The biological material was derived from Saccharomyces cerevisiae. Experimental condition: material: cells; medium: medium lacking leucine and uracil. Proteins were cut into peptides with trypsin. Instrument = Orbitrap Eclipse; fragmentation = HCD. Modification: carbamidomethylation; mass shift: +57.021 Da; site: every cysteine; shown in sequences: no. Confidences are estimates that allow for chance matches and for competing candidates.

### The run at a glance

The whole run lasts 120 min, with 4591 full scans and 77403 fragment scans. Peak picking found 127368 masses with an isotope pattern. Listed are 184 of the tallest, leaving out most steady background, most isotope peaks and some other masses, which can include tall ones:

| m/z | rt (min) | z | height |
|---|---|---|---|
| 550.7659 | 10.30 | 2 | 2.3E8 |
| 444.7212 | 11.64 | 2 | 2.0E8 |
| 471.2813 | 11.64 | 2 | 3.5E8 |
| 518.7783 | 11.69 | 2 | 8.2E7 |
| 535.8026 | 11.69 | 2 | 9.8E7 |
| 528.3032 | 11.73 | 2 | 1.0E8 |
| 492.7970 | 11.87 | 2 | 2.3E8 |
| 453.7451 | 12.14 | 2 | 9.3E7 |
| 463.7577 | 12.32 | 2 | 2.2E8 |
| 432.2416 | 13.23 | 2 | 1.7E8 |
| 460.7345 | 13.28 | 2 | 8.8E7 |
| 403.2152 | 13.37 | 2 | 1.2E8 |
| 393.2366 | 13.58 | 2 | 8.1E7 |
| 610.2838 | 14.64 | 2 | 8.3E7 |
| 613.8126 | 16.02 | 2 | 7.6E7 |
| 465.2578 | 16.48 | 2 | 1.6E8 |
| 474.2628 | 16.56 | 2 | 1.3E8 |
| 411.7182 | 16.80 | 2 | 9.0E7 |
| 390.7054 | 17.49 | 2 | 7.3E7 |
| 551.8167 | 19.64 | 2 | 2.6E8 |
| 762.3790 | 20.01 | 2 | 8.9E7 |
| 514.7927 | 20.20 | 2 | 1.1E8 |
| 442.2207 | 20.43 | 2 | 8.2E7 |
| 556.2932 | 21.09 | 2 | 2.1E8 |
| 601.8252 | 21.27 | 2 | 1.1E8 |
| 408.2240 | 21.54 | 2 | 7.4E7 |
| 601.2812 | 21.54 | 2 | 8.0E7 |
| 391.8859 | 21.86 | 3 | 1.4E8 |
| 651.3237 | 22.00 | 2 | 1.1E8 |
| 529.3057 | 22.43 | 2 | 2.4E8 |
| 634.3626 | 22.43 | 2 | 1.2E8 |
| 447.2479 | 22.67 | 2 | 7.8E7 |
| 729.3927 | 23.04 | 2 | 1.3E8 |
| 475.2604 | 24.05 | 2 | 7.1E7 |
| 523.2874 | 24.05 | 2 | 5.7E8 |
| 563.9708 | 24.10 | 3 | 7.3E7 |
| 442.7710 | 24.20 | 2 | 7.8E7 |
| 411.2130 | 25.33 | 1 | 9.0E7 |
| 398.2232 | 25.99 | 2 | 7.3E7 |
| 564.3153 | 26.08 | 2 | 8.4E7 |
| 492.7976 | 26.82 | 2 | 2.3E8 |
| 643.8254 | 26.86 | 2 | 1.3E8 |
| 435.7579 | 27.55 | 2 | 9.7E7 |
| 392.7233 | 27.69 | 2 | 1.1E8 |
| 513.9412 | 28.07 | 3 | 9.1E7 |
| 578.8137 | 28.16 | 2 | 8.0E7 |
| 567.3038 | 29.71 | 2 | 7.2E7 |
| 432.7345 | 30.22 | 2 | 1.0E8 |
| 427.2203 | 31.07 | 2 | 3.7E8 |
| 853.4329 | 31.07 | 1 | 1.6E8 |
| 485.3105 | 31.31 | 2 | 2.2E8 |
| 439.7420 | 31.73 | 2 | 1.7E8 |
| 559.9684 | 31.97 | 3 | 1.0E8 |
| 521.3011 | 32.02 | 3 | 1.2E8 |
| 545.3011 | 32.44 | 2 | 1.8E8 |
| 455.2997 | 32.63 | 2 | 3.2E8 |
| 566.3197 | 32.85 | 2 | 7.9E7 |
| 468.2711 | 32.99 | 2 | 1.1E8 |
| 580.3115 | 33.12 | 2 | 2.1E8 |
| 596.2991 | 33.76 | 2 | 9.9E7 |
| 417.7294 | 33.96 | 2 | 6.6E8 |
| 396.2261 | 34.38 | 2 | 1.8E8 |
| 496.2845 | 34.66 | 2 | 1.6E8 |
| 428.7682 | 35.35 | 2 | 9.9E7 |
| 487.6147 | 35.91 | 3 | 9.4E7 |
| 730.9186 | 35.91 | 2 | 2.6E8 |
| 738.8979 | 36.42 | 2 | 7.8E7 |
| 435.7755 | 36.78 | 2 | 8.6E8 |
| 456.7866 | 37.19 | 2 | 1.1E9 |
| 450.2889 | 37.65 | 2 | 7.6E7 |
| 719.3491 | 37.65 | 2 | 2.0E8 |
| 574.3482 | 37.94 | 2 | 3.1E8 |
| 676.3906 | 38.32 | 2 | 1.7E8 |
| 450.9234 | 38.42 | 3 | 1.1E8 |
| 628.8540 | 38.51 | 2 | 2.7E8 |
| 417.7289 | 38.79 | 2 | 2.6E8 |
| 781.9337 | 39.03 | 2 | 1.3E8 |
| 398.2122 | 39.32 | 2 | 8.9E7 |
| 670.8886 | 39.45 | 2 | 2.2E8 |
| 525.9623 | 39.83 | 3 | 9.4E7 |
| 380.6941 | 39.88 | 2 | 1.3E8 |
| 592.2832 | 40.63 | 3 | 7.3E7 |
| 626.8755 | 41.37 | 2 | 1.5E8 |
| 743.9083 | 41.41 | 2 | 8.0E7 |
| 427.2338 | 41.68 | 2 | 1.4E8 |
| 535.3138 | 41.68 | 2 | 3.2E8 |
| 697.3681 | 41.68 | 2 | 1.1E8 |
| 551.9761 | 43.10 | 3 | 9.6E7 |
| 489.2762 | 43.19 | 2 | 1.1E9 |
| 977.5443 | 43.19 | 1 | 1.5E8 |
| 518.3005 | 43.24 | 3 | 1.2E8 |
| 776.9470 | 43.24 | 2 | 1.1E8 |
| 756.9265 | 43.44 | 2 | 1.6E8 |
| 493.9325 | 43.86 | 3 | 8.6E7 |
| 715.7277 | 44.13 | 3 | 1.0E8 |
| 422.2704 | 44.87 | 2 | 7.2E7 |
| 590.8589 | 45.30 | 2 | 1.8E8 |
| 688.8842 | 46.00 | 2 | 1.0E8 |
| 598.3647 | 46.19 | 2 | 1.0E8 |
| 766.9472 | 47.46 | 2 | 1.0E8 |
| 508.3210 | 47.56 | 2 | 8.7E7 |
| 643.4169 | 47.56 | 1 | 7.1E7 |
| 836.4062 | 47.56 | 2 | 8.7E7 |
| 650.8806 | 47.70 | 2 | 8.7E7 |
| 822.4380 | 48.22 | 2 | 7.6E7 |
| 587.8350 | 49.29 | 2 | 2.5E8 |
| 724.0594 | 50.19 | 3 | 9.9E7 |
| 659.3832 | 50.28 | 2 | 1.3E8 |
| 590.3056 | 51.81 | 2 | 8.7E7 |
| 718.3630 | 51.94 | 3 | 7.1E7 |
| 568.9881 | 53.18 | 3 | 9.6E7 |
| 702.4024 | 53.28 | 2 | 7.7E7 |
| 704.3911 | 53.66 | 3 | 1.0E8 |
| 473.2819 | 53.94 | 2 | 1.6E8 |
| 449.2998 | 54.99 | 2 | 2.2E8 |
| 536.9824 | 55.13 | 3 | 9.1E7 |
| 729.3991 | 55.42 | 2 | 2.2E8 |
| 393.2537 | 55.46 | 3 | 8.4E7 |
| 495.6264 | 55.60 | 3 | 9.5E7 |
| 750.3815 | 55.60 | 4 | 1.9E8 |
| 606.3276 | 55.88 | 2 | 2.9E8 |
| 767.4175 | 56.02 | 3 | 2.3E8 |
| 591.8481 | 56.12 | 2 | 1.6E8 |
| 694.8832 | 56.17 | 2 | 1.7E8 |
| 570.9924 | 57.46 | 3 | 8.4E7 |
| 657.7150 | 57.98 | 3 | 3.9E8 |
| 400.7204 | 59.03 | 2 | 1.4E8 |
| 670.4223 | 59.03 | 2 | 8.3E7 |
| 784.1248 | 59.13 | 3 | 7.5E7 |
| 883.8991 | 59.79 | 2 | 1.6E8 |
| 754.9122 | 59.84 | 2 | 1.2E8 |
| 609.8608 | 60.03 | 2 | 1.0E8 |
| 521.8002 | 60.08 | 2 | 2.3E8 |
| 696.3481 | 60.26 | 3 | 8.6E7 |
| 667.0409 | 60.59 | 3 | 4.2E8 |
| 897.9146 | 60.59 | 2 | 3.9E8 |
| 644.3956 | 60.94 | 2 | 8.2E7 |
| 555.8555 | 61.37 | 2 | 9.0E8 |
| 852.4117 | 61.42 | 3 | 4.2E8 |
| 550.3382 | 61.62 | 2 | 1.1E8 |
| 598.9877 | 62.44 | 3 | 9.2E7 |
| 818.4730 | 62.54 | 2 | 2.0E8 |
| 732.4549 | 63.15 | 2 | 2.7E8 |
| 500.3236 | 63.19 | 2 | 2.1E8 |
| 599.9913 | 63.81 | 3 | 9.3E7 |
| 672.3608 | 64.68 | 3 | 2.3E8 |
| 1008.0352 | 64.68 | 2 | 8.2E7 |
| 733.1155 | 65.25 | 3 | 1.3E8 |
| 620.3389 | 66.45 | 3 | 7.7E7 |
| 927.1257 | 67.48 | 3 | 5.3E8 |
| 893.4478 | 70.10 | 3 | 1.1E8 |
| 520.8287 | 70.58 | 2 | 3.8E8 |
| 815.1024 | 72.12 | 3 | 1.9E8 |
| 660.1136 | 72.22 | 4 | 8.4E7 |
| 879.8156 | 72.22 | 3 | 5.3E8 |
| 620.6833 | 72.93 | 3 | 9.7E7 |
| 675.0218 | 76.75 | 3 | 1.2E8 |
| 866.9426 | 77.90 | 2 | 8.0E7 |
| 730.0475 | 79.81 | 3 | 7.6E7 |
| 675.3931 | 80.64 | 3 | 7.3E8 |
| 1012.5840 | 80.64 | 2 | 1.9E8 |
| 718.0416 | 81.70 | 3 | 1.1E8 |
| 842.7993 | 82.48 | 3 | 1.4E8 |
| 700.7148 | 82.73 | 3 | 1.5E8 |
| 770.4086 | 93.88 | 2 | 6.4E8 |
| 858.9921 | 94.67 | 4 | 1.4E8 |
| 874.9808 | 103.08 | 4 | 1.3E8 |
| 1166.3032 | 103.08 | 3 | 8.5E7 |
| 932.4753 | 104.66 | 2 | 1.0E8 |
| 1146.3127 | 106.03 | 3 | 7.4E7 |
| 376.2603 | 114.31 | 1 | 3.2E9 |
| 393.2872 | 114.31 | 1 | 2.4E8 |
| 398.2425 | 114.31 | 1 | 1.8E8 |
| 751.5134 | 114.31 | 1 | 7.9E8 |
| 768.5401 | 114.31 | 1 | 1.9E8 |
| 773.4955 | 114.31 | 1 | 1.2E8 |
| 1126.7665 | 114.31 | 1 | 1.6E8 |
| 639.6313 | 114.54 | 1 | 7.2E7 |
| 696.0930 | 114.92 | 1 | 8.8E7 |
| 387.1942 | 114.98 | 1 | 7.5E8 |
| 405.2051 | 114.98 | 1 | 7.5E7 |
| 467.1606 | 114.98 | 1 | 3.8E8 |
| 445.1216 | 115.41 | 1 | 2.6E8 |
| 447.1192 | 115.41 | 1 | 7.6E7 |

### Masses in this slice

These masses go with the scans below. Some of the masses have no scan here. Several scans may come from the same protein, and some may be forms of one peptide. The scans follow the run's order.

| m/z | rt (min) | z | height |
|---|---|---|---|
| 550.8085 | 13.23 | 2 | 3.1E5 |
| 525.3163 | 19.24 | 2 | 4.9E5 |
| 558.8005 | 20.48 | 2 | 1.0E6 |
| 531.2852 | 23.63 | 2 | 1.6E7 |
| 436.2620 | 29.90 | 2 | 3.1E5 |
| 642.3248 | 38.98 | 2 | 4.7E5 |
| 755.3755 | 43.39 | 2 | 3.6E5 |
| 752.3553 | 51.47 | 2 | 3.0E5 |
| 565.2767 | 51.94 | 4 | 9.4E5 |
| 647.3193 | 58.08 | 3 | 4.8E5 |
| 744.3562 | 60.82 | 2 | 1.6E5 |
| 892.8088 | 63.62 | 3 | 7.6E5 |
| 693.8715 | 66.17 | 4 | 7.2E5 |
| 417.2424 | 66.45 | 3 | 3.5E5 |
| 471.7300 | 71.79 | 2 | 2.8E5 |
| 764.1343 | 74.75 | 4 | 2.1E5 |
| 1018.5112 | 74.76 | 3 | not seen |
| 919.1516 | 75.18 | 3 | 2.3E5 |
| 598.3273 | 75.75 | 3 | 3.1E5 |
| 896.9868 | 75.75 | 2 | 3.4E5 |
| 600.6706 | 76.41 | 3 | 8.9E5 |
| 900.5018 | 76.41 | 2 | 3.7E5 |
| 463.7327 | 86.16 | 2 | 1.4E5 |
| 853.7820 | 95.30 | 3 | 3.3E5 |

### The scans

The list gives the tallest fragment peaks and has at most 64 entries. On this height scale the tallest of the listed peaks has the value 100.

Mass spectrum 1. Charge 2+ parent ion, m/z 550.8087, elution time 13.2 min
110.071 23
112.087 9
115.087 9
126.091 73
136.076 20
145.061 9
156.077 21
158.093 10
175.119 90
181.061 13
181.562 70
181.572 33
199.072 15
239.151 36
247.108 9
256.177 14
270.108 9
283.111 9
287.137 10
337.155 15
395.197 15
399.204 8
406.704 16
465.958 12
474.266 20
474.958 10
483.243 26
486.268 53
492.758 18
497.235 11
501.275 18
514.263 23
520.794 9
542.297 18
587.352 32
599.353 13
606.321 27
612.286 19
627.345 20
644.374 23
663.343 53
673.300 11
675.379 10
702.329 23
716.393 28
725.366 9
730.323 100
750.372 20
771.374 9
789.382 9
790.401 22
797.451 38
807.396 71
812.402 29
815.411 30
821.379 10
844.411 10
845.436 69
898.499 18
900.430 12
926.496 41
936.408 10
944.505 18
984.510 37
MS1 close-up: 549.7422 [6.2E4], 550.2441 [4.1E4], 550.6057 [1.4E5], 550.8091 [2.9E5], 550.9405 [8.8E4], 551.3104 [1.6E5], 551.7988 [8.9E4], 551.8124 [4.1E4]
Explained peaks:
175.119  y1
474.266  y3
587.352  y4
716.393  y5
845.436  y6
501.275  y7^2+
256.177  b2
514.263  b4
627.345  b5
797.451  b6
926.496  b7
158.093  y1-NH3
287.137  y2-NH3
984.510  y7-NH3
492.758  y7-NH3^2+
239.151  b2-NH3
497.235  b4-NH3
486.268  a4
599.353  a5
898.499  a7
542.297  prec-NH3^2+
112.087  imm. R-NH3
126.091  imm. K(ac)-NH3
Potential peptides:
1. VREEIK[+42.0106]ER, probability 99%

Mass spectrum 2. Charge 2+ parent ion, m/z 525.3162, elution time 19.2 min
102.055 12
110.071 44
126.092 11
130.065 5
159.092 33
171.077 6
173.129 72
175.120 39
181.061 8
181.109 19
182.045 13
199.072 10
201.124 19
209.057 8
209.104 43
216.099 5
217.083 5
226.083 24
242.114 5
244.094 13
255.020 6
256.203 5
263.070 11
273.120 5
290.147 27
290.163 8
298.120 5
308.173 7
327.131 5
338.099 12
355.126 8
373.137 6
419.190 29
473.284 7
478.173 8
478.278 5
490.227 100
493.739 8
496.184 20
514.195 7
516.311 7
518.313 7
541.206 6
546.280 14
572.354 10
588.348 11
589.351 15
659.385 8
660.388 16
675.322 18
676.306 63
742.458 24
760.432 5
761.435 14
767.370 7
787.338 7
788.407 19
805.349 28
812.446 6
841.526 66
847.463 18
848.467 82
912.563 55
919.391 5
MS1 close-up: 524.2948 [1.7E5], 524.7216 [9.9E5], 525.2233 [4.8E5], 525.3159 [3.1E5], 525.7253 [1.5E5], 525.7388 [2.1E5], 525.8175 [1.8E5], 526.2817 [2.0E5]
Explained peaks:
175.120  y1
473.284  y4
572.354  y5
742.458  y6
841.526  y7
912.563  y8
209.104  b2
308.173  b3
478.278  b4
290.163  b3-H2O
181.109  a2
516.311  prec-H2O^2+
110.071  imm. H
126.092  imm. K(ac)-NH3
Potential peptides:
1. HAVK[+42.0106]VQGIR, probability 99%
Further peaks fit a co-eluting peptide: ENEWAEDR, 2+, precursor 524.72. Ions: b2 244.094, y2 290.147, b3 373.137, y3 419.190, y4 490.227, y5 676.306, y6 805.349, y7 919.391

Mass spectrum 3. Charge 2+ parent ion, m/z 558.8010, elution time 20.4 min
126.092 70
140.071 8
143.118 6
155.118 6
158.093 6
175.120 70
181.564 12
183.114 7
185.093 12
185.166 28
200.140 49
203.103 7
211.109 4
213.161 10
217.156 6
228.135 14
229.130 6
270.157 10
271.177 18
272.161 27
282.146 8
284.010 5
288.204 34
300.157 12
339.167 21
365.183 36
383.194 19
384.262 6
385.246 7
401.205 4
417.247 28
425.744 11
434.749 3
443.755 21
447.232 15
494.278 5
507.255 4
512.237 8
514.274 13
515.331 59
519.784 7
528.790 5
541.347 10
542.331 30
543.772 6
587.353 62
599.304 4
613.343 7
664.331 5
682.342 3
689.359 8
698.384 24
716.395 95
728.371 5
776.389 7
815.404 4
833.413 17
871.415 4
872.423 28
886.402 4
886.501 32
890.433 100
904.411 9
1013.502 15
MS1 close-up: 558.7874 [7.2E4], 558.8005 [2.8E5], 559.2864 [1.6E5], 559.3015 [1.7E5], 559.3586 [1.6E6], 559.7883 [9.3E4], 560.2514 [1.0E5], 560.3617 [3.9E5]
Explained peaks:
175.120  y1
288.204  y2
417.247  y3
587.353  y4
716.395  y5
886.501  y6
443.755  y6^2+
494.278  y7^2+
401.205  b3
158.093  y1-NH3
271.177  y2-NH3
698.384  y5-H2O
434.749  y6-H2O^2+
383.194  b3-H2O
512.237  b4-H2O
682.342  b5-H2O
203.103  a2
599.304  int K[+42.0106]EK[+42.0106]E
126.092  imm. K(ac)-NH3
143.118  imm. K(ac)
Potential peptides:
1. ETK[+42.0106]EK[+42.0106]EIR, probability 90%

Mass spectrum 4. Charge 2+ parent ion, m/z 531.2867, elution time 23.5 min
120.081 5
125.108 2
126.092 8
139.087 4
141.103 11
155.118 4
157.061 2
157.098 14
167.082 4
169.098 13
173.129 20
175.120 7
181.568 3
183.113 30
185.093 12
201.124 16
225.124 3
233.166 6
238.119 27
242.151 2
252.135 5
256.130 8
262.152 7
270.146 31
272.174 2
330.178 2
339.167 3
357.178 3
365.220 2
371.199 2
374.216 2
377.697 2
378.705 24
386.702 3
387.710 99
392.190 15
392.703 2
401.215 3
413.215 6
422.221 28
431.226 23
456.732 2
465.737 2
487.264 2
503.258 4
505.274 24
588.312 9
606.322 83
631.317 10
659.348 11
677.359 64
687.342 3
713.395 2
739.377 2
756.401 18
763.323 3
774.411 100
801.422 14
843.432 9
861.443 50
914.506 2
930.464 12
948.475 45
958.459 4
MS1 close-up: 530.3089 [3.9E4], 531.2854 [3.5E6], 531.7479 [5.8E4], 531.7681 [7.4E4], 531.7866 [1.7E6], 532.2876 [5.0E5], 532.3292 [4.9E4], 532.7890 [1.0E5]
Explained peaks: none
Potential peptides: not identified

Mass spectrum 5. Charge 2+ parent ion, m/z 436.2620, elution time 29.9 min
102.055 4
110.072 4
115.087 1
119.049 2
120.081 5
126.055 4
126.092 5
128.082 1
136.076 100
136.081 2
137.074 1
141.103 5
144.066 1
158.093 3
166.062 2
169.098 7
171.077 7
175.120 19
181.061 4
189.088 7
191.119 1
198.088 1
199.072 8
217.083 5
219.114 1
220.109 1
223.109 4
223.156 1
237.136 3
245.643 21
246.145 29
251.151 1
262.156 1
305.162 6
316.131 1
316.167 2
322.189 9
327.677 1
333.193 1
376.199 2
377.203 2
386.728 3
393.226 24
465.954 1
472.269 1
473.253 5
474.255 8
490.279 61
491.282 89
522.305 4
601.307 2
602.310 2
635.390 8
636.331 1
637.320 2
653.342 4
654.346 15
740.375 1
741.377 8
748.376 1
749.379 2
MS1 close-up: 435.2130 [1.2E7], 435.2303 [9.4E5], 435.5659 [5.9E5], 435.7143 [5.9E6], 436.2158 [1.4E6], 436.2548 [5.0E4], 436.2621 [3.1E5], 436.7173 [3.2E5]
Explained peaks:
175.120  y1
522.305  y4
635.390  y5
386.728  y6^2+
237.136  b2
158.093  y1-NH3
322.189  int HLA
110.072  imm. H
136.076  imm. Y
Potential peptides:
1. VHLAYIR, probability 95%

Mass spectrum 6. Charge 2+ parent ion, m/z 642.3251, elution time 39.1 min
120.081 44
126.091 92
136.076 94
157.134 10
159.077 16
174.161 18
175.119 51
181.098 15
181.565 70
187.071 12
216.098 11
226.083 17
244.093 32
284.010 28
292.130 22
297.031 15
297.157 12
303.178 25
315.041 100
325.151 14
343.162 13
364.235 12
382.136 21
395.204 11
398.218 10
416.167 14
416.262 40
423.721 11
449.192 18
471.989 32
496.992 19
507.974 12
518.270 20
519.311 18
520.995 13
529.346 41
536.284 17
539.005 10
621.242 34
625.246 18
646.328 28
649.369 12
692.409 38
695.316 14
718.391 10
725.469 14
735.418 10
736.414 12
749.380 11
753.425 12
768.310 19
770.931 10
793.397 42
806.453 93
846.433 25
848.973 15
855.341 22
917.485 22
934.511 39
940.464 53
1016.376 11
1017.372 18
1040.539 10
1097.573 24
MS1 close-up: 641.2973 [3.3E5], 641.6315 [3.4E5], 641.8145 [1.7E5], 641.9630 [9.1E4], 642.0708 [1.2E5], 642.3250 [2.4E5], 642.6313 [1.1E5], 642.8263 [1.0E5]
Explained peaks:
175.119  y1
303.178  y2
416.262  y3
529.346  y4
692.409  y5
806.453  y6
934.511  y7
1097.573  y8
187.071  b2
917.485  y7-NH3
159.077  a2
136.076  imm. Y
Potential peptides:
1. GEYQNYIIQR, probability 99%

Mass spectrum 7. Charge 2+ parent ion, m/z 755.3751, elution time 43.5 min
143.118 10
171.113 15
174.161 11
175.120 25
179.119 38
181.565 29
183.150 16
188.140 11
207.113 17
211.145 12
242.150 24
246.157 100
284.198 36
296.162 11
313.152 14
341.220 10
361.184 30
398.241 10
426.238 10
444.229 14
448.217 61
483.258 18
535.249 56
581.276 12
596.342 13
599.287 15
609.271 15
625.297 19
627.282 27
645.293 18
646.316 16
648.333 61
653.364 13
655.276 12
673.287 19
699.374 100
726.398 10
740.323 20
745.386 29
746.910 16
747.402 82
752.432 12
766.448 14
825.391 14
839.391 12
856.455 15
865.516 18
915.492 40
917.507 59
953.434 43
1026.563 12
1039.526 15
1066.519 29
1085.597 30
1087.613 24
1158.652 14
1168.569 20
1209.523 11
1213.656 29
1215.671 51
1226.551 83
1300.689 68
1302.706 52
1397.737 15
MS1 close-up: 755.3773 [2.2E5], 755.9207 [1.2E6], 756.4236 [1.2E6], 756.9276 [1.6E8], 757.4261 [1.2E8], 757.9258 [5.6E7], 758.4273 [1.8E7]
Explained peaks:
175.120  y1
246.157  y2
625.297  y5
740.323  y6
839.391  y7
953.434  y8
1066.519  y9
1226.551  y10
284.198  b2
444.229  b3
1209.523  y10-NH3
143.118  imm. K(ac)
Potential peptides:
1. IK[+42.0106]CINVDYESAR, probability 98%

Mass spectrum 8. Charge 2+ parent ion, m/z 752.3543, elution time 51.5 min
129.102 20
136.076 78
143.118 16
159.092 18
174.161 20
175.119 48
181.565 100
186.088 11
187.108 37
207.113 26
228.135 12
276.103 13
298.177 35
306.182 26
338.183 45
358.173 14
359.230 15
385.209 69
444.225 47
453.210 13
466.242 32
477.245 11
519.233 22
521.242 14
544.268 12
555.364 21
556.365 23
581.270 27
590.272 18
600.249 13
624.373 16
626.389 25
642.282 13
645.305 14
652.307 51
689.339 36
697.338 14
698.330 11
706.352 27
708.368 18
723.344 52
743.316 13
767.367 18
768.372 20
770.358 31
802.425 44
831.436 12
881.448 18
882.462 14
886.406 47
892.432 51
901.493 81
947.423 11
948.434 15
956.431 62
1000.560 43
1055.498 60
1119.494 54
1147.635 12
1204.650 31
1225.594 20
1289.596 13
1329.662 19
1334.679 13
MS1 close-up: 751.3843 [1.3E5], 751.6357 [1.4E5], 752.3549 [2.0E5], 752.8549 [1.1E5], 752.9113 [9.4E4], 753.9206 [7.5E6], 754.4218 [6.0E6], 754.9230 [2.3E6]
Explained peaks:
175.119  y1
338.183  y2
453.210  y3
600.249  y4
770.358  y5
956.431  y6
1119.494  y7
1289.596  y8
645.305  y8^2+
385.209  b3
706.352  y5-CH4SO
892.432  y6-CH4SO
1055.498  y7-CH4SO
444.225  b6-NH3^2+
187.108  a2
136.076  imm. Y
143.118  imm. K(ac)
159.092  imm. W
Potential peptides:
1. DVK[+42.0106]YWK[+42.0106]M[+15.9949]DYR, probability 90%

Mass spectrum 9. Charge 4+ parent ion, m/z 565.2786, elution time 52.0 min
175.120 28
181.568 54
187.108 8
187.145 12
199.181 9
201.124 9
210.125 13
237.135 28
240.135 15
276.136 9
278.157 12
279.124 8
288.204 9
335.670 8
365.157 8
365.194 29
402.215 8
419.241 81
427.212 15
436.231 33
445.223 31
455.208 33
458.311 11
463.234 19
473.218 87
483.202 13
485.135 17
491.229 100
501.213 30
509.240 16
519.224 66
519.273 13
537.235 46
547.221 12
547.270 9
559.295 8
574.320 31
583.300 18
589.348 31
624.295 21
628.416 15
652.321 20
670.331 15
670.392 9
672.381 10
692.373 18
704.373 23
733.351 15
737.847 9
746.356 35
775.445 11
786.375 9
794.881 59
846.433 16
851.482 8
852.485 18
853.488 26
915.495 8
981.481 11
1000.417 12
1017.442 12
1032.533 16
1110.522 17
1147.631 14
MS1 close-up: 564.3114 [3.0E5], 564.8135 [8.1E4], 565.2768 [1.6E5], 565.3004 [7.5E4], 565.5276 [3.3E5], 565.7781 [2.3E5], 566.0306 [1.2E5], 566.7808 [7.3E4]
Explained peaks:
175.120  y1
419.241  y3
210.125  y3^2+
589.348  y4
704.373  y5
981.481  y7
1110.522  y8
624.295  y9^2+
746.356  y11^2+
794.881  y12^2+
237.135  b2
365.194  b3
436.231  b4
583.300  b5
670.331  b6
335.670  b6^2+
402.215  y3-NH3
737.847  y11-NH3^2+
786.375  y12-NH3^2+
652.321  b6-H2O
846.433  b8-H2O
Potential peptides:
1. VHQAFSPPFHENYDK[+42.0106]PFR, probability 99%

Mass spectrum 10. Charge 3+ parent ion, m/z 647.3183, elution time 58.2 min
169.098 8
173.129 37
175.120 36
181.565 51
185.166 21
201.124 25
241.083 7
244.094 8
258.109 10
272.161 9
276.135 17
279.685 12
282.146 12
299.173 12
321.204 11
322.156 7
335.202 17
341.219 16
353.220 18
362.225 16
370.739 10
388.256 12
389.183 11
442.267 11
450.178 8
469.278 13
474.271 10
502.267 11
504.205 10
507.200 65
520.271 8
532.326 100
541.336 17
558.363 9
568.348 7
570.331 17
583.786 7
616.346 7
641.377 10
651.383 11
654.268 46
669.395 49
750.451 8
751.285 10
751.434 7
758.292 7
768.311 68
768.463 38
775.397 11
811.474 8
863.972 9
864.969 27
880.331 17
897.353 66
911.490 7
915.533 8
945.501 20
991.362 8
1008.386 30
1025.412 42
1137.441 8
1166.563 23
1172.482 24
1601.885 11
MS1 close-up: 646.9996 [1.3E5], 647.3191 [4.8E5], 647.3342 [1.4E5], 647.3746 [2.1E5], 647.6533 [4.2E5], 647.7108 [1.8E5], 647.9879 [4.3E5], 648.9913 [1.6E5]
Explained peaks:
175.120  y1
450.178  y3
507.200  y4
654.268  y5
768.311  y6
897.353  y7
1025.412  y8
1172.482  y9
201.124  b2
541.336  b4
669.395  b5
335.202  b5^2+
768.463  b6
915.533  b7
751.285  y6-NH3
880.331  y7-NH3
1008.386  y8-NH3
504.205  y8-H2O^2+
353.220  b3-H2O
651.383  b5-H2O
750.451  b6-H2O
751.434  b6-NH3
173.129  a2
244.094  int EN
258.109  int QE
272.161  int TK[+42.0106]
276.135  int FQ
299.173  int K[+42.0106]Q
341.219  int K[+42.0106]K[+42.0106]
442.267  int TK[+42.0106]K[+42.0106]
469.278  int K[+42.0106]K[+42.0106]Q
568.348  int K[+42.0106]K[+42.0106]QV
Potential peptides:
1. VTK[+42.0106]K[+42.0106]QVFQENFGCDR, probability 85%
2. none of these, probability 15%

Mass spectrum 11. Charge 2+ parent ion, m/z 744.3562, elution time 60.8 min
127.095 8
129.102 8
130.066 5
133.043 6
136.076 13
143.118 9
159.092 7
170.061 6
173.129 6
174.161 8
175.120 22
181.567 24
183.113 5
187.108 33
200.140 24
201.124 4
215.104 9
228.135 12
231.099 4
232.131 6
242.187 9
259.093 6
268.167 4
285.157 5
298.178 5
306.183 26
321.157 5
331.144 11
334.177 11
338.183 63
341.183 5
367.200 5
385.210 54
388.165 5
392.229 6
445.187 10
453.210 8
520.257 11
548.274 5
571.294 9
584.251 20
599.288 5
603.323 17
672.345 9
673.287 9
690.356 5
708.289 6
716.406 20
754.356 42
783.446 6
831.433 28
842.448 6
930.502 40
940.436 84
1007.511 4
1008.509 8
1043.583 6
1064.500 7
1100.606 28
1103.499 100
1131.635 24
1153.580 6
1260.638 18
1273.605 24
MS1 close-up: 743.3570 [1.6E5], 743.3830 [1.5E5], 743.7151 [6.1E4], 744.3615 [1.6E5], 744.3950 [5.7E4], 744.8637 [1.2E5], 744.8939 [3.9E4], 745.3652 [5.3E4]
Compared with scan 8, the neutral mass is about 16.00 Da lighter. Shared peaks include scan 8's b3, y1, y2 and y3. Moved by the same mass: that scan's y4 to 584.251, y5 to 754.356, y6 to 940.436, y7 to 1103.499, y8 to 1273.605.
Explained peaks:
175.120  y1
338.183  y2
453.210  y3
584.251  y4
754.356  y5
940.436  y6
1103.499  y7
1273.605  y8
215.104  b2
385.210  b3
548.274  b4
321.157  y2-NH3
367.200  b3-H2O
187.108  a2
306.183  int K[+42.0106]Y-CO
334.177  int K[+42.0106]Y
520.257  int K[+42.0106]YW
136.076  imm. Y
143.118  imm. K(ac)
159.092  imm. W
Potential peptides:
1. DVK[+42.0106]YWK[+42.0106]MDYR, probability 90%

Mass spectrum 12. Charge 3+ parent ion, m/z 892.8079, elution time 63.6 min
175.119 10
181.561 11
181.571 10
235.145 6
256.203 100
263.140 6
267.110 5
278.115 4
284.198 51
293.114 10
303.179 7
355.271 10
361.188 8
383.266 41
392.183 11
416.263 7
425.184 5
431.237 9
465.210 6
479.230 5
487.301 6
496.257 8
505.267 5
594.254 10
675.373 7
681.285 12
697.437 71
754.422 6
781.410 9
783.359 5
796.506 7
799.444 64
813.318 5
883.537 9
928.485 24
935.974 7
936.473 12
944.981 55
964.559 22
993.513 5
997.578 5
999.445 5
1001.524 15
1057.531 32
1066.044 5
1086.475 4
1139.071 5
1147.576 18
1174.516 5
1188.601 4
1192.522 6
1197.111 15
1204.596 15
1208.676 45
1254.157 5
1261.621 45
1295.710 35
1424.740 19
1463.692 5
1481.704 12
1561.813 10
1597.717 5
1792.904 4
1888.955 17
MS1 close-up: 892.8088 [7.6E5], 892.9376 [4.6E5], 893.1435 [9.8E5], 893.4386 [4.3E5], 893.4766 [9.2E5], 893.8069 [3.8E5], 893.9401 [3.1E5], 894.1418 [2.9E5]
Explained peaks:
175.119  y1
303.179  y2
416.263  y3
487.301  y4
697.437  y6
796.506  y7
883.537  y8
997.578  y9
1208.676  y11
1295.710  y12
1424.740  y13
1561.813  y14
781.410  y14^2+
1888.955  y17
944.981  y17^2+
1001.524  y18^2+
1066.044  y19^2+
1147.576  y20^2+
1197.111  y21^2+
284.198  b2
383.266  b3
675.373  b5
935.974  y17-H2O^2+
936.473  y17-NH3^2+
1057.531  y19-NH3^2+
1139.071  y20-NH3^2+
1188.601  y21-NH3^2+
256.203  a2
355.271  a3
235.145  int VY-CO
263.140  int VY
267.110  int EH
293.114  int YE
392.183  int VYE
465.210  int PTEH
505.267  int LVYE
594.254  int PTEHE
681.285  int PTEHES
Potential peptides:
1. K[+42.0106]LVYEIPTEHESPNNSVPLALQR, probability 99%

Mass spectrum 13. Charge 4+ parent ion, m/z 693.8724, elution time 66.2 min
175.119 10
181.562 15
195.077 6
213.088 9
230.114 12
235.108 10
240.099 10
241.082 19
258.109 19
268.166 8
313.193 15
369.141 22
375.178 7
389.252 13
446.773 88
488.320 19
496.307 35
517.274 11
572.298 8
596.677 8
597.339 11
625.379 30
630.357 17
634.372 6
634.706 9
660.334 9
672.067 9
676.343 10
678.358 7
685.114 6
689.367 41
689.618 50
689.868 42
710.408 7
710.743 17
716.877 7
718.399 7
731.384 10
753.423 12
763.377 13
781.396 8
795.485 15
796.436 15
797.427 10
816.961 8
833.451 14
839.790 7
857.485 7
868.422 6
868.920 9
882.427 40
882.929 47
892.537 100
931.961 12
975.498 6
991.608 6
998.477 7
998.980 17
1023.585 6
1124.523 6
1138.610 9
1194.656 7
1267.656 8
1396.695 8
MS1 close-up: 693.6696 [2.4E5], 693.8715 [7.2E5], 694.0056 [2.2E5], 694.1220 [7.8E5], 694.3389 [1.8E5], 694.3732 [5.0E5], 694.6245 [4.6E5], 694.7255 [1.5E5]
Explained peaks:
175.119  y1
389.252  y3
488.320  y4
625.379  y5
313.193  y5^2+
795.485  y6
892.537  y7
446.773  y7^2+
991.608  y8
496.307  y8^2+
597.339  y10^2+
718.399  y12^2+
596.677  y15^3+
634.372  y16^3+
672.067  y17^3+
710.408  y18^3+
753.423  y19^3+
796.436  y20^3+
258.109  b2
240.099  b2-H2O
241.082  b2-NH3
369.141  b3-NH3
1124.523  b9-NH3
660.334  b11-H2O^2+
716.877  b12-H2O^2+
781.396  b13-H2O^2+
882.427  b15-H2O^2+
931.961  b16-H2O^2+
230.114  a2
689.367  prec-H2O^4+
689.618  prec-NH3^4+
268.166  int PK[+42.0106]
634.706  y16^3+ M+1
689.868  prec-NH3^4+ M+1
710.743  y18^3+ M+1
882.929  b15-H2O^2+ M+1
Potential peptides:
1. QEQEEDLLRPVLESDVPK[+42.0106]HVITR, probability 99%

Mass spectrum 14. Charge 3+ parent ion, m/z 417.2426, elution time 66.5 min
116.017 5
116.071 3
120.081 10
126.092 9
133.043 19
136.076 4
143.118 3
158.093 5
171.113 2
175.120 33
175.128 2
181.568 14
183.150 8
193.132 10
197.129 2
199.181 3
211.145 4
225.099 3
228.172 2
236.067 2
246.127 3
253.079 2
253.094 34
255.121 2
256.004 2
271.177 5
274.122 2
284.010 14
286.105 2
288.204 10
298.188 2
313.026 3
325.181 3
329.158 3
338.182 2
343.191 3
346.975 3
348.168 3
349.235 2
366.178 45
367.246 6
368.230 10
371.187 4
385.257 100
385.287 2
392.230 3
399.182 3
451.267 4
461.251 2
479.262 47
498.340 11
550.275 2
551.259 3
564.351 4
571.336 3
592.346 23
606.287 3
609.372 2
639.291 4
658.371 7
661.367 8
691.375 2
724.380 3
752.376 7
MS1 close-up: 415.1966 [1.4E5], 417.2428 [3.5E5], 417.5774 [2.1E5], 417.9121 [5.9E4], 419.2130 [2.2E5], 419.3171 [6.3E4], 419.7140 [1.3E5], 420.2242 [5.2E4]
Explained peaks:
175.120  y1
288.204  y2
385.257  y3
193.132  y3^2+
498.340  y4
658.371  y5
253.094  b2
366.178  b3
479.262  b4
592.346  b5
752.376  b6
158.093  y1-NH3
271.177  y2-NH3
367.246  y3-H2O
368.230  y3-NH3
348.168  b3-H2O
461.251  b4-H2O
225.099  a2
338.182  a3
451.267  a4
564.351  a5
724.380  a6
183.150  int IP-CO
211.145  int IP
246.127  int LC-CO
274.122  int LC
133.043  imm. C(cam)
Potential peptides:
1. DHILLCIPLR, probability 99%

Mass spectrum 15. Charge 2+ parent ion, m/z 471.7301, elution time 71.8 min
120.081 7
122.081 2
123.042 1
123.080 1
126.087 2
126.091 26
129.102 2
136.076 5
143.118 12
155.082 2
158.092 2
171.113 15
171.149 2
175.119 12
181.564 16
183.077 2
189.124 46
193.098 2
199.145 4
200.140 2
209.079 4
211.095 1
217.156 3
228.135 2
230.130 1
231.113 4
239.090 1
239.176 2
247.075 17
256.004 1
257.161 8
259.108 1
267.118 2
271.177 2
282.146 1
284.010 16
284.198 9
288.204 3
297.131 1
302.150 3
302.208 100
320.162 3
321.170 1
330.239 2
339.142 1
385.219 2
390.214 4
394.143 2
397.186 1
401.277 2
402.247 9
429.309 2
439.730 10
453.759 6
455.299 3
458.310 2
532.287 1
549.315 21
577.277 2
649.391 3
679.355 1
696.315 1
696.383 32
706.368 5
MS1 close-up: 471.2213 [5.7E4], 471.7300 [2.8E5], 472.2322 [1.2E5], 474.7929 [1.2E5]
Explained peaks:
175.119  y1
288.204  y2
402.247  y3
549.315  y4
696.383  y5
247.075  b2
394.143  b3
158.092  y1-NH3
271.177  y2-NH3
385.219  y3-NH3
532.287  y4-NH3
679.355  y5-NH3
183.077  b2-CH4SO
439.730  prec-CH4SO^2+
120.081  imm. F
Potential peptides:
1. [+42.0106]-GM[+15.9949]FFNLR, probability 99%

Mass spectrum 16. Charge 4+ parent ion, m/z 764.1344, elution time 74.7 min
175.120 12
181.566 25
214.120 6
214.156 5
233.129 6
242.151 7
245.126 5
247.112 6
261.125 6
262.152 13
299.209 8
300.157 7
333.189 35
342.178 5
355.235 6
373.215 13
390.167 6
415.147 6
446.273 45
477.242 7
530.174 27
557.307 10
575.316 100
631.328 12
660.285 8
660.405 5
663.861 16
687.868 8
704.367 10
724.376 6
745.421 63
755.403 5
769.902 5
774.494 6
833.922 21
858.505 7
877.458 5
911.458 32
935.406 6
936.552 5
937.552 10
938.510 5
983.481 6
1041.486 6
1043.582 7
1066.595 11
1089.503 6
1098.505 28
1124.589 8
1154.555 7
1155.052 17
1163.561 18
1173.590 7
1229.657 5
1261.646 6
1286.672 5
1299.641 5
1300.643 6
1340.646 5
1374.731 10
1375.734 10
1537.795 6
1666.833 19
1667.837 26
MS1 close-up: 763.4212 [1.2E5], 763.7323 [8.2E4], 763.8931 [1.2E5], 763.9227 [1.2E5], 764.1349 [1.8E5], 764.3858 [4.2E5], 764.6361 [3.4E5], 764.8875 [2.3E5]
Explained peaks:
175.120  y1
262.152  y2
333.189  y3
446.273  y4
575.316  y5
745.421  y6
373.215  y6^2+
858.505  y7
214.120  b3
724.376  b7
938.510  b9
1124.589  b10
1261.646  b11
631.328  b11^2+
1374.731  b12
687.868  b12^2+
1537.795  b13
1666.833  b14
833.922  b14^2+
983.481  b17^2+
1098.505  b19^2+
1155.052  b20^2+
245.126  y2-NH3
557.307  y5-H2O
1089.503  b19-H2O^2+
300.157  int K[+42.0106]E
390.167  int YEP
415.147  int PSDD
530.174  int PSDDD
1375.734  b12 M+1
1667.837  b14 M+1
Potential peptides:
1. VGGLPHYTIWHIYEPSDDDLK[+42.0106]EIASR, probability 99%

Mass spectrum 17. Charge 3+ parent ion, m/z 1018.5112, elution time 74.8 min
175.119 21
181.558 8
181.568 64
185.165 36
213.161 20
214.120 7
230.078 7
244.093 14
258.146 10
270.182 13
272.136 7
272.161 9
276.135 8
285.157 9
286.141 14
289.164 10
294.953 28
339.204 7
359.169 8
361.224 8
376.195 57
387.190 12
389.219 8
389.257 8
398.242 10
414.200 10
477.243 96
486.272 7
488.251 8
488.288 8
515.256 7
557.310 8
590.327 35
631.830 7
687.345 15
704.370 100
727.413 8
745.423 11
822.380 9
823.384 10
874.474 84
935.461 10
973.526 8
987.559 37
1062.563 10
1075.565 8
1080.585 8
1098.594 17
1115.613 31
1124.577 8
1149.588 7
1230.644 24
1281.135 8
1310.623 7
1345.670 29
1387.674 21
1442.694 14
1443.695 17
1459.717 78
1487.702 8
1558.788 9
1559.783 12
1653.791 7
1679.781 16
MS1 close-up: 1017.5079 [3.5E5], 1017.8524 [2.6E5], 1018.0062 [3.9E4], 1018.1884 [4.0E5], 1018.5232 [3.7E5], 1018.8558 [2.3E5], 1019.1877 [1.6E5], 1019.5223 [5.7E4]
Same neutral mass as scan 16, in a different charge state and at about the same time. Recurring here: that scan's b3, y1 and y6.
Explained peaks:
175.119  y1
745.423  y6
973.526  y8
1387.674  y12
1679.781  y14
214.120  b3
557.310  y5-H2O
727.413  y6-H2O
Potential peptides:
1. VGGLPHYTIWHIYEPSDDDLK[+42.0106]EIASR, probability 90%

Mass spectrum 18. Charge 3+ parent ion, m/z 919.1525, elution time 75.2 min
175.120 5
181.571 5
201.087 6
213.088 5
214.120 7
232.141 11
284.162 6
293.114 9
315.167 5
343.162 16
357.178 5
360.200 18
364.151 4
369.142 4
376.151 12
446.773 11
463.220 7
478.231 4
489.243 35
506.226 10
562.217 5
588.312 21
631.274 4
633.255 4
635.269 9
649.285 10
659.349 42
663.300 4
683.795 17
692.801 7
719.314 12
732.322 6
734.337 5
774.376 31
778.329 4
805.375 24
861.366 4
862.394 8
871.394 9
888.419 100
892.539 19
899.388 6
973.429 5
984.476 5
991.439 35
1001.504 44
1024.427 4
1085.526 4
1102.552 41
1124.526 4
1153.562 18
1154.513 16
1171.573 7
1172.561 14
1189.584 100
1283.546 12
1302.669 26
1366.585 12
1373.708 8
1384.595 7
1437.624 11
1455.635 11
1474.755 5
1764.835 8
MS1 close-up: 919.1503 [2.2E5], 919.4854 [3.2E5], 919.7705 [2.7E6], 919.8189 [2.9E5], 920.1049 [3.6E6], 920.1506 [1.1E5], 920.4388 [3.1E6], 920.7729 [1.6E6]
Relative to scan 13, the neutral mass is about 17.02 Da lighter. Shared peaks include that scan's y1, y7 and y7^2+.
Explained peaks:
175.120  y1
892.539  y7
446.773  y7^2+
369.142  b3
1124.526  b9
1764.835  b15
213.088  a2
Potential peptides:
1. [-17.0265]-QEQEEDLLRPVLESDVPK[+42.0106]HVITR, probability 60%
2. none of these, probability 40%

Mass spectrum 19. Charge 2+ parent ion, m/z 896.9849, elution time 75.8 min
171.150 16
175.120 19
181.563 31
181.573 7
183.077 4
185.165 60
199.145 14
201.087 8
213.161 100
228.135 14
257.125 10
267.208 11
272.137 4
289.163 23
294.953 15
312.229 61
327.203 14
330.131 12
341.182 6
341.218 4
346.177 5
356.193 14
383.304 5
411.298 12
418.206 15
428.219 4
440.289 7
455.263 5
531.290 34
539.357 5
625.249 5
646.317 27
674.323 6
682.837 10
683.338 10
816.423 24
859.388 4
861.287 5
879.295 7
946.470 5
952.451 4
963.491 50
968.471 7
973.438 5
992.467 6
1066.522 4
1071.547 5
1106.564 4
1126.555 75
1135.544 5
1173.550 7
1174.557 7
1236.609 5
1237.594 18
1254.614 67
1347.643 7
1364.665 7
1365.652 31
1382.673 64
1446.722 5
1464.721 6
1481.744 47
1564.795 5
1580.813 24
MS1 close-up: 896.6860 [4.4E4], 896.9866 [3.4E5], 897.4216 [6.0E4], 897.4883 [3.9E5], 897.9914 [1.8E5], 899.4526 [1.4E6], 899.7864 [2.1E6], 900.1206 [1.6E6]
Explained peaks:
175.120  y1
289.163  y2
418.206  y3
531.290  y4
646.317  y5
816.423  y6
963.491  y7
1126.555  y8
1254.614  y9
1382.673  y10
1481.744  y11
1580.813  y12
213.161  b2
312.229  b3
411.298  b4
539.357  b5
272.137  y2-NH3
946.470  y7-NH3
1236.609  y9-H2O
1237.594  y9-NH3
1364.665  y10-H2O
1365.652  y10-NH3
682.837  y10-H2O^2+
1464.721  y11-NH3
185.165  a2
383.304  a4
171.150  int VV-CO
199.145  int VV
228.135  int VQ
257.125  int QQ
327.203  int VVQ
356.193  int VQQ
455.263  int VVQQ
683.338  y10-H2O^2+ M+1
Potential peptides:
1. IVVVQQYFK[+42.0106]DLENR, probability 99%

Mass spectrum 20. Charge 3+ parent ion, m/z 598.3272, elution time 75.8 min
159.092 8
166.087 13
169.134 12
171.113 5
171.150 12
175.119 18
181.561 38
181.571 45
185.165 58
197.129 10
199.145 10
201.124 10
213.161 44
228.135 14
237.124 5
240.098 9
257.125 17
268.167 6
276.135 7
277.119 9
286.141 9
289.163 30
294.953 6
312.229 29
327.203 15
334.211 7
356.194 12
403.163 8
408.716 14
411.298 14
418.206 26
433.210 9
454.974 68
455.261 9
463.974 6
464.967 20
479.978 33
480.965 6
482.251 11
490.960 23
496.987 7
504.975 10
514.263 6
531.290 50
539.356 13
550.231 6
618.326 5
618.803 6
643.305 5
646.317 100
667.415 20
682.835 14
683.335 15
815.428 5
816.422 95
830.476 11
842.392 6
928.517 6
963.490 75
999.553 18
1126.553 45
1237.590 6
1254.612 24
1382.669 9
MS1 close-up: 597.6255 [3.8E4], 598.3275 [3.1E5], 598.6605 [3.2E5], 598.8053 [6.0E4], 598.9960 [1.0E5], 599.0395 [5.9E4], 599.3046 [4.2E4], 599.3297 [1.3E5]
Same neutral mass as scan 19, in a different charge state and at about the same time. The peaks in common include that scan's y3, y4, y5, y6, y7, y8, y9 and y10.
Explained peaks:
175.119  y1
289.163  y2
418.206  y3
531.290  y4
646.317  y5
816.422  y6
408.716  y6^2+
963.490  y7
482.251  y7^2+
1126.553  y8
1254.612  y9
1382.669  y10
213.161  b2
312.229  b3
411.298  b4
539.356  b5
667.415  b6
830.476  b7
514.263  y4-NH3
1237.590  y9-NH3
618.803  y9-H2O^2+
682.835  y10-H2O^2+
185.165  a2
171.150  int VV-CO
199.145  int VV
228.135  int VQ
257.125  int QQ
286.141  int K[+42.0106]D
327.203  int VVQ
356.194  int VQQ
433.210  int FK[+42.0106]D
455.261  int VVQQ
683.335  y10-H2O^2+ M+1
Potential peptides:
1. IVVVQQYFK[+42.0106]DLENR, probability 99%

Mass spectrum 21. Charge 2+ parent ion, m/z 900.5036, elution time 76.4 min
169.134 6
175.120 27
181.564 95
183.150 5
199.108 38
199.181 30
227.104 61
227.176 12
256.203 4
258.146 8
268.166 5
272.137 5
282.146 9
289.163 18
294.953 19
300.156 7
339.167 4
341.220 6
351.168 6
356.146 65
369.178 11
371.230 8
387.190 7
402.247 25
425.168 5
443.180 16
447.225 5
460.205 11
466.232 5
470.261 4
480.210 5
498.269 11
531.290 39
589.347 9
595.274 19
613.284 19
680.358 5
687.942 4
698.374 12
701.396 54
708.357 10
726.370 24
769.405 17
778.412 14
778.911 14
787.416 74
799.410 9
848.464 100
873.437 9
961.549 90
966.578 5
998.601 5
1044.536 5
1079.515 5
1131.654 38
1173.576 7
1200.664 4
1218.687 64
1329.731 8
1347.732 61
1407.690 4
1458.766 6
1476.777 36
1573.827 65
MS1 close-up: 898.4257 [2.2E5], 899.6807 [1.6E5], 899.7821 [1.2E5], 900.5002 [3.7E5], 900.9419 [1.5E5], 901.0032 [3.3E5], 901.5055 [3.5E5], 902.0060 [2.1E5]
Explained peaks:
175.120  y1
289.163  y2
402.247  y3
531.290  y4
701.396  y5
848.464  y6
961.549  y7
1131.654  y8
1218.687  y9
1347.732  y10
1476.777  y11
1573.827  y12
787.416  y12^2+
227.176  b2
272.137  y2-NH3
1329.731  y10-H2O
1458.766  y11-H2O
778.412  y12-H2O^2+
778.911  y12-NH3^2+
199.181  a2
199.108  int PE-CO
227.104  int PE
258.146  int SK[+42.0106]
282.146  int K[+42.0106]E-H2O
300.156  int K[+42.0106]E
356.146  int PEE
369.178  int ESK[+42.0106]-H2O
371.230  int SK[+42.0106]L
387.190  int ESK[+42.0106]
443.180  int PEES
447.225  int FK[+42.0106]E
613.284  int PEESK[+42.0106]
726.370  int PEESK[+42.0106]L
Potential peptides:
1. ILPEESK[+42.0106]LFK[+42.0106]ELNR, probability 90%

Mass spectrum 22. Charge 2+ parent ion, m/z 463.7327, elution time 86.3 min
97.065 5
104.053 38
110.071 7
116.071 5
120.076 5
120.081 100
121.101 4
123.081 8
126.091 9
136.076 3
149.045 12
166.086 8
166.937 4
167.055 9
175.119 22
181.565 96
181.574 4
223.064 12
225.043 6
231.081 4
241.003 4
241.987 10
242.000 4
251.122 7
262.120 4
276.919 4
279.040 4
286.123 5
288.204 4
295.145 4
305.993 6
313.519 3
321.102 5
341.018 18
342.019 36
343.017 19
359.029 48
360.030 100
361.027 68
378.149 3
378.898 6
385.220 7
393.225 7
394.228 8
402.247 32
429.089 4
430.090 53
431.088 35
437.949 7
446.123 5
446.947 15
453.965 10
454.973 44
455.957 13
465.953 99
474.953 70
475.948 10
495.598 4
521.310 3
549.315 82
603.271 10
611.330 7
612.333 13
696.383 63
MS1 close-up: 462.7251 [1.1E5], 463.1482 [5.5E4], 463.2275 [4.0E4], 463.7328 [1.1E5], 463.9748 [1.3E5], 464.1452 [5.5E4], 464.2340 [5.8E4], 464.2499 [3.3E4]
Against scan 15, this peptide measures about 15.99 Da lighter. Shared peaks include that scan's y1, y2, y3, y4 and y5. Shifted by that mass: scan 15's b2 to 231.081, b3 to 378.149.
Explained peaks:
175.119  y1
288.204  y2
402.247  y3
549.315  y4
696.383  y5
231.081  b2
378.149  b3
385.220  y3-NH3
104.053  imm. M
120.081  imm. F
Potential peptides:
1. [+42.0106]-GMFFNLR, probability 99%

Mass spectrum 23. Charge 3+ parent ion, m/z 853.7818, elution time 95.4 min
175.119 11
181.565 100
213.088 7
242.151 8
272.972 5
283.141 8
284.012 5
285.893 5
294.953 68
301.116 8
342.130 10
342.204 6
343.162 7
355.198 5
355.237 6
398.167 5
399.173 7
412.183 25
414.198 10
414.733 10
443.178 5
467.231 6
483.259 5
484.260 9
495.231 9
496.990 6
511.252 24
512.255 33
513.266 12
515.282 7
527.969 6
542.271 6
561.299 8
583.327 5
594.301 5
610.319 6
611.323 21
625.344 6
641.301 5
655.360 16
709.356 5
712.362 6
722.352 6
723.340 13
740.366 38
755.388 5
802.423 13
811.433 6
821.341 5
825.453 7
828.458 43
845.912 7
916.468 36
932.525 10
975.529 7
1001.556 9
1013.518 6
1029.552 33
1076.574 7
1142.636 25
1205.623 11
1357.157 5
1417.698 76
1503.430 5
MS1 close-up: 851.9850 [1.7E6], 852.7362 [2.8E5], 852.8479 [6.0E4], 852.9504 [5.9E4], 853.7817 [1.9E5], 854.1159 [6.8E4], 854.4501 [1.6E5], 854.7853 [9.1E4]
Explained peaks:
175.119  y1
561.299  y4
828.458  y6
414.733  y6^2+
975.529  y7
1076.574  y8
1205.623  y9
1417.698  y11
709.356  y11^2+
542.271  b5
655.360  b6
802.423  b7
916.468  b8
1029.552  b9
515.282  b9^2+
1142.636  b10
811.433  y6-NH3
594.301  y9-H2O^2+
1001.556  a9
342.130  int PDE
443.178  int PDET
Potential peptides:
1. HGISFLFNLIPDETFPK[+42.0106]TK[+42.0106]DR, probability 90%

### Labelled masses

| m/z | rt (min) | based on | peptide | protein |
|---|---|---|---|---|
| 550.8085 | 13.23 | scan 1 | VREEIK[+42.0106]ER | UBP15 |
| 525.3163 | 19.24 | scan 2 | HAVK[+42.0106]VQGIR | VAN1 |
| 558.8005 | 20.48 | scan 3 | ETK[+42.0106]EK[+42.0106]EIR | UBP15 |
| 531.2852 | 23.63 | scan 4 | no label | - |
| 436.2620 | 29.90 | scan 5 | VHLAYIR | VAN1 |
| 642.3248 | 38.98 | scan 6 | GEYQNYIIQR | UBP15 |
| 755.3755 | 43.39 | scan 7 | IK[+42.0106]CINVDYESAR | UBP15 |
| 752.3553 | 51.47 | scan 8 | DVK[+42.0106]YWK[+42.0106]M[+15.9949]DYR | UBP15 |
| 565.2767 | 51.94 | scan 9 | VHQAFSPPFHENYDK[+42.0106]PFR | VAN1 |
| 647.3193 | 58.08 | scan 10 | VTK[+42.0106]K[+42.0106]QVFQENFGCDR | UBP15 |
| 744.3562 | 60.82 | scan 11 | DVK[+42.0106]YWK[+42.0106]MDYR | UBP15 |
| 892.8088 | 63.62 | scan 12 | K[+42.0106]LVYEIPTEHESPNNSVPLALQR | UBP15 |
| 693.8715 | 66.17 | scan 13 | QEQEEDLLRPVLESDVPK[+42.0106]HVITR | UBP15 |
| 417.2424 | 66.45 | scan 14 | DHILLCIPLR | VAN1 |
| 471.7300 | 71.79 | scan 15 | [+42.0106]-GM[+15.9949]FFNLR | VAN1 |
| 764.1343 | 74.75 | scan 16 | VGGLPHYTIWHIYEPSDDDLK[+42.0106]EIASR | VAN1 |
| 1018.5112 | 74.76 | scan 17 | VGGLPHYTIWHIYEPSDDDLK[+42.0106]EIASR | VAN1 |
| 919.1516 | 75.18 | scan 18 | [-17.0265]-QEQEEDLLRPVLESDVPK[+42.0106]HVITR (uncertain) | UBP15, if the peptide is right |
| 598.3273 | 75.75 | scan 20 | IVVVQQYFK[+42.0106]DLENR | UBP15 |
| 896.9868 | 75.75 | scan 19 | IVVVQQYFK[+42.0106]DLENR | UBP15 |
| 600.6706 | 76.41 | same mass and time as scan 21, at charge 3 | ILPEESK[+42.0106]LFK[+42.0106]ELNR | UBP15 |
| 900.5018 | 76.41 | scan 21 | ILPEESK[+42.0106]LFK[+42.0106]ELNR | UBP15 |
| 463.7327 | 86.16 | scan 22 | [+42.0106]-GMFFNLR | VAN1 |
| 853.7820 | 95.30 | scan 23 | HGISFLFNLIPDETFPK[+42.0106]TK[+42.0106]DR | UBP15 |

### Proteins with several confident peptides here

- Scans 1, 3, 6, 7, 8, 10, 11, 12, 13, 19, 20, 21 and 23: 11 peptides of Ubiquitin carboxyl-terminal hydrolase 15 (UBP15, P50101). These scans cover residues 231-253, 323-334, 489-503, 515-524, 536-574, 647-656, 1063-1076 and 1119-1153 of its 1230 residues. Scan 18 may belong here too.
- Scans 2, 5, 9, 14, 15, 16, 17 and 22: 6 peptides of Mannan polymerase I complex VAN1 subunit (VAN1, P23642). These scans cover residues 2-8, 191-200, 288-305, 326-334, 437-443 and 501-526 of its 535 residues.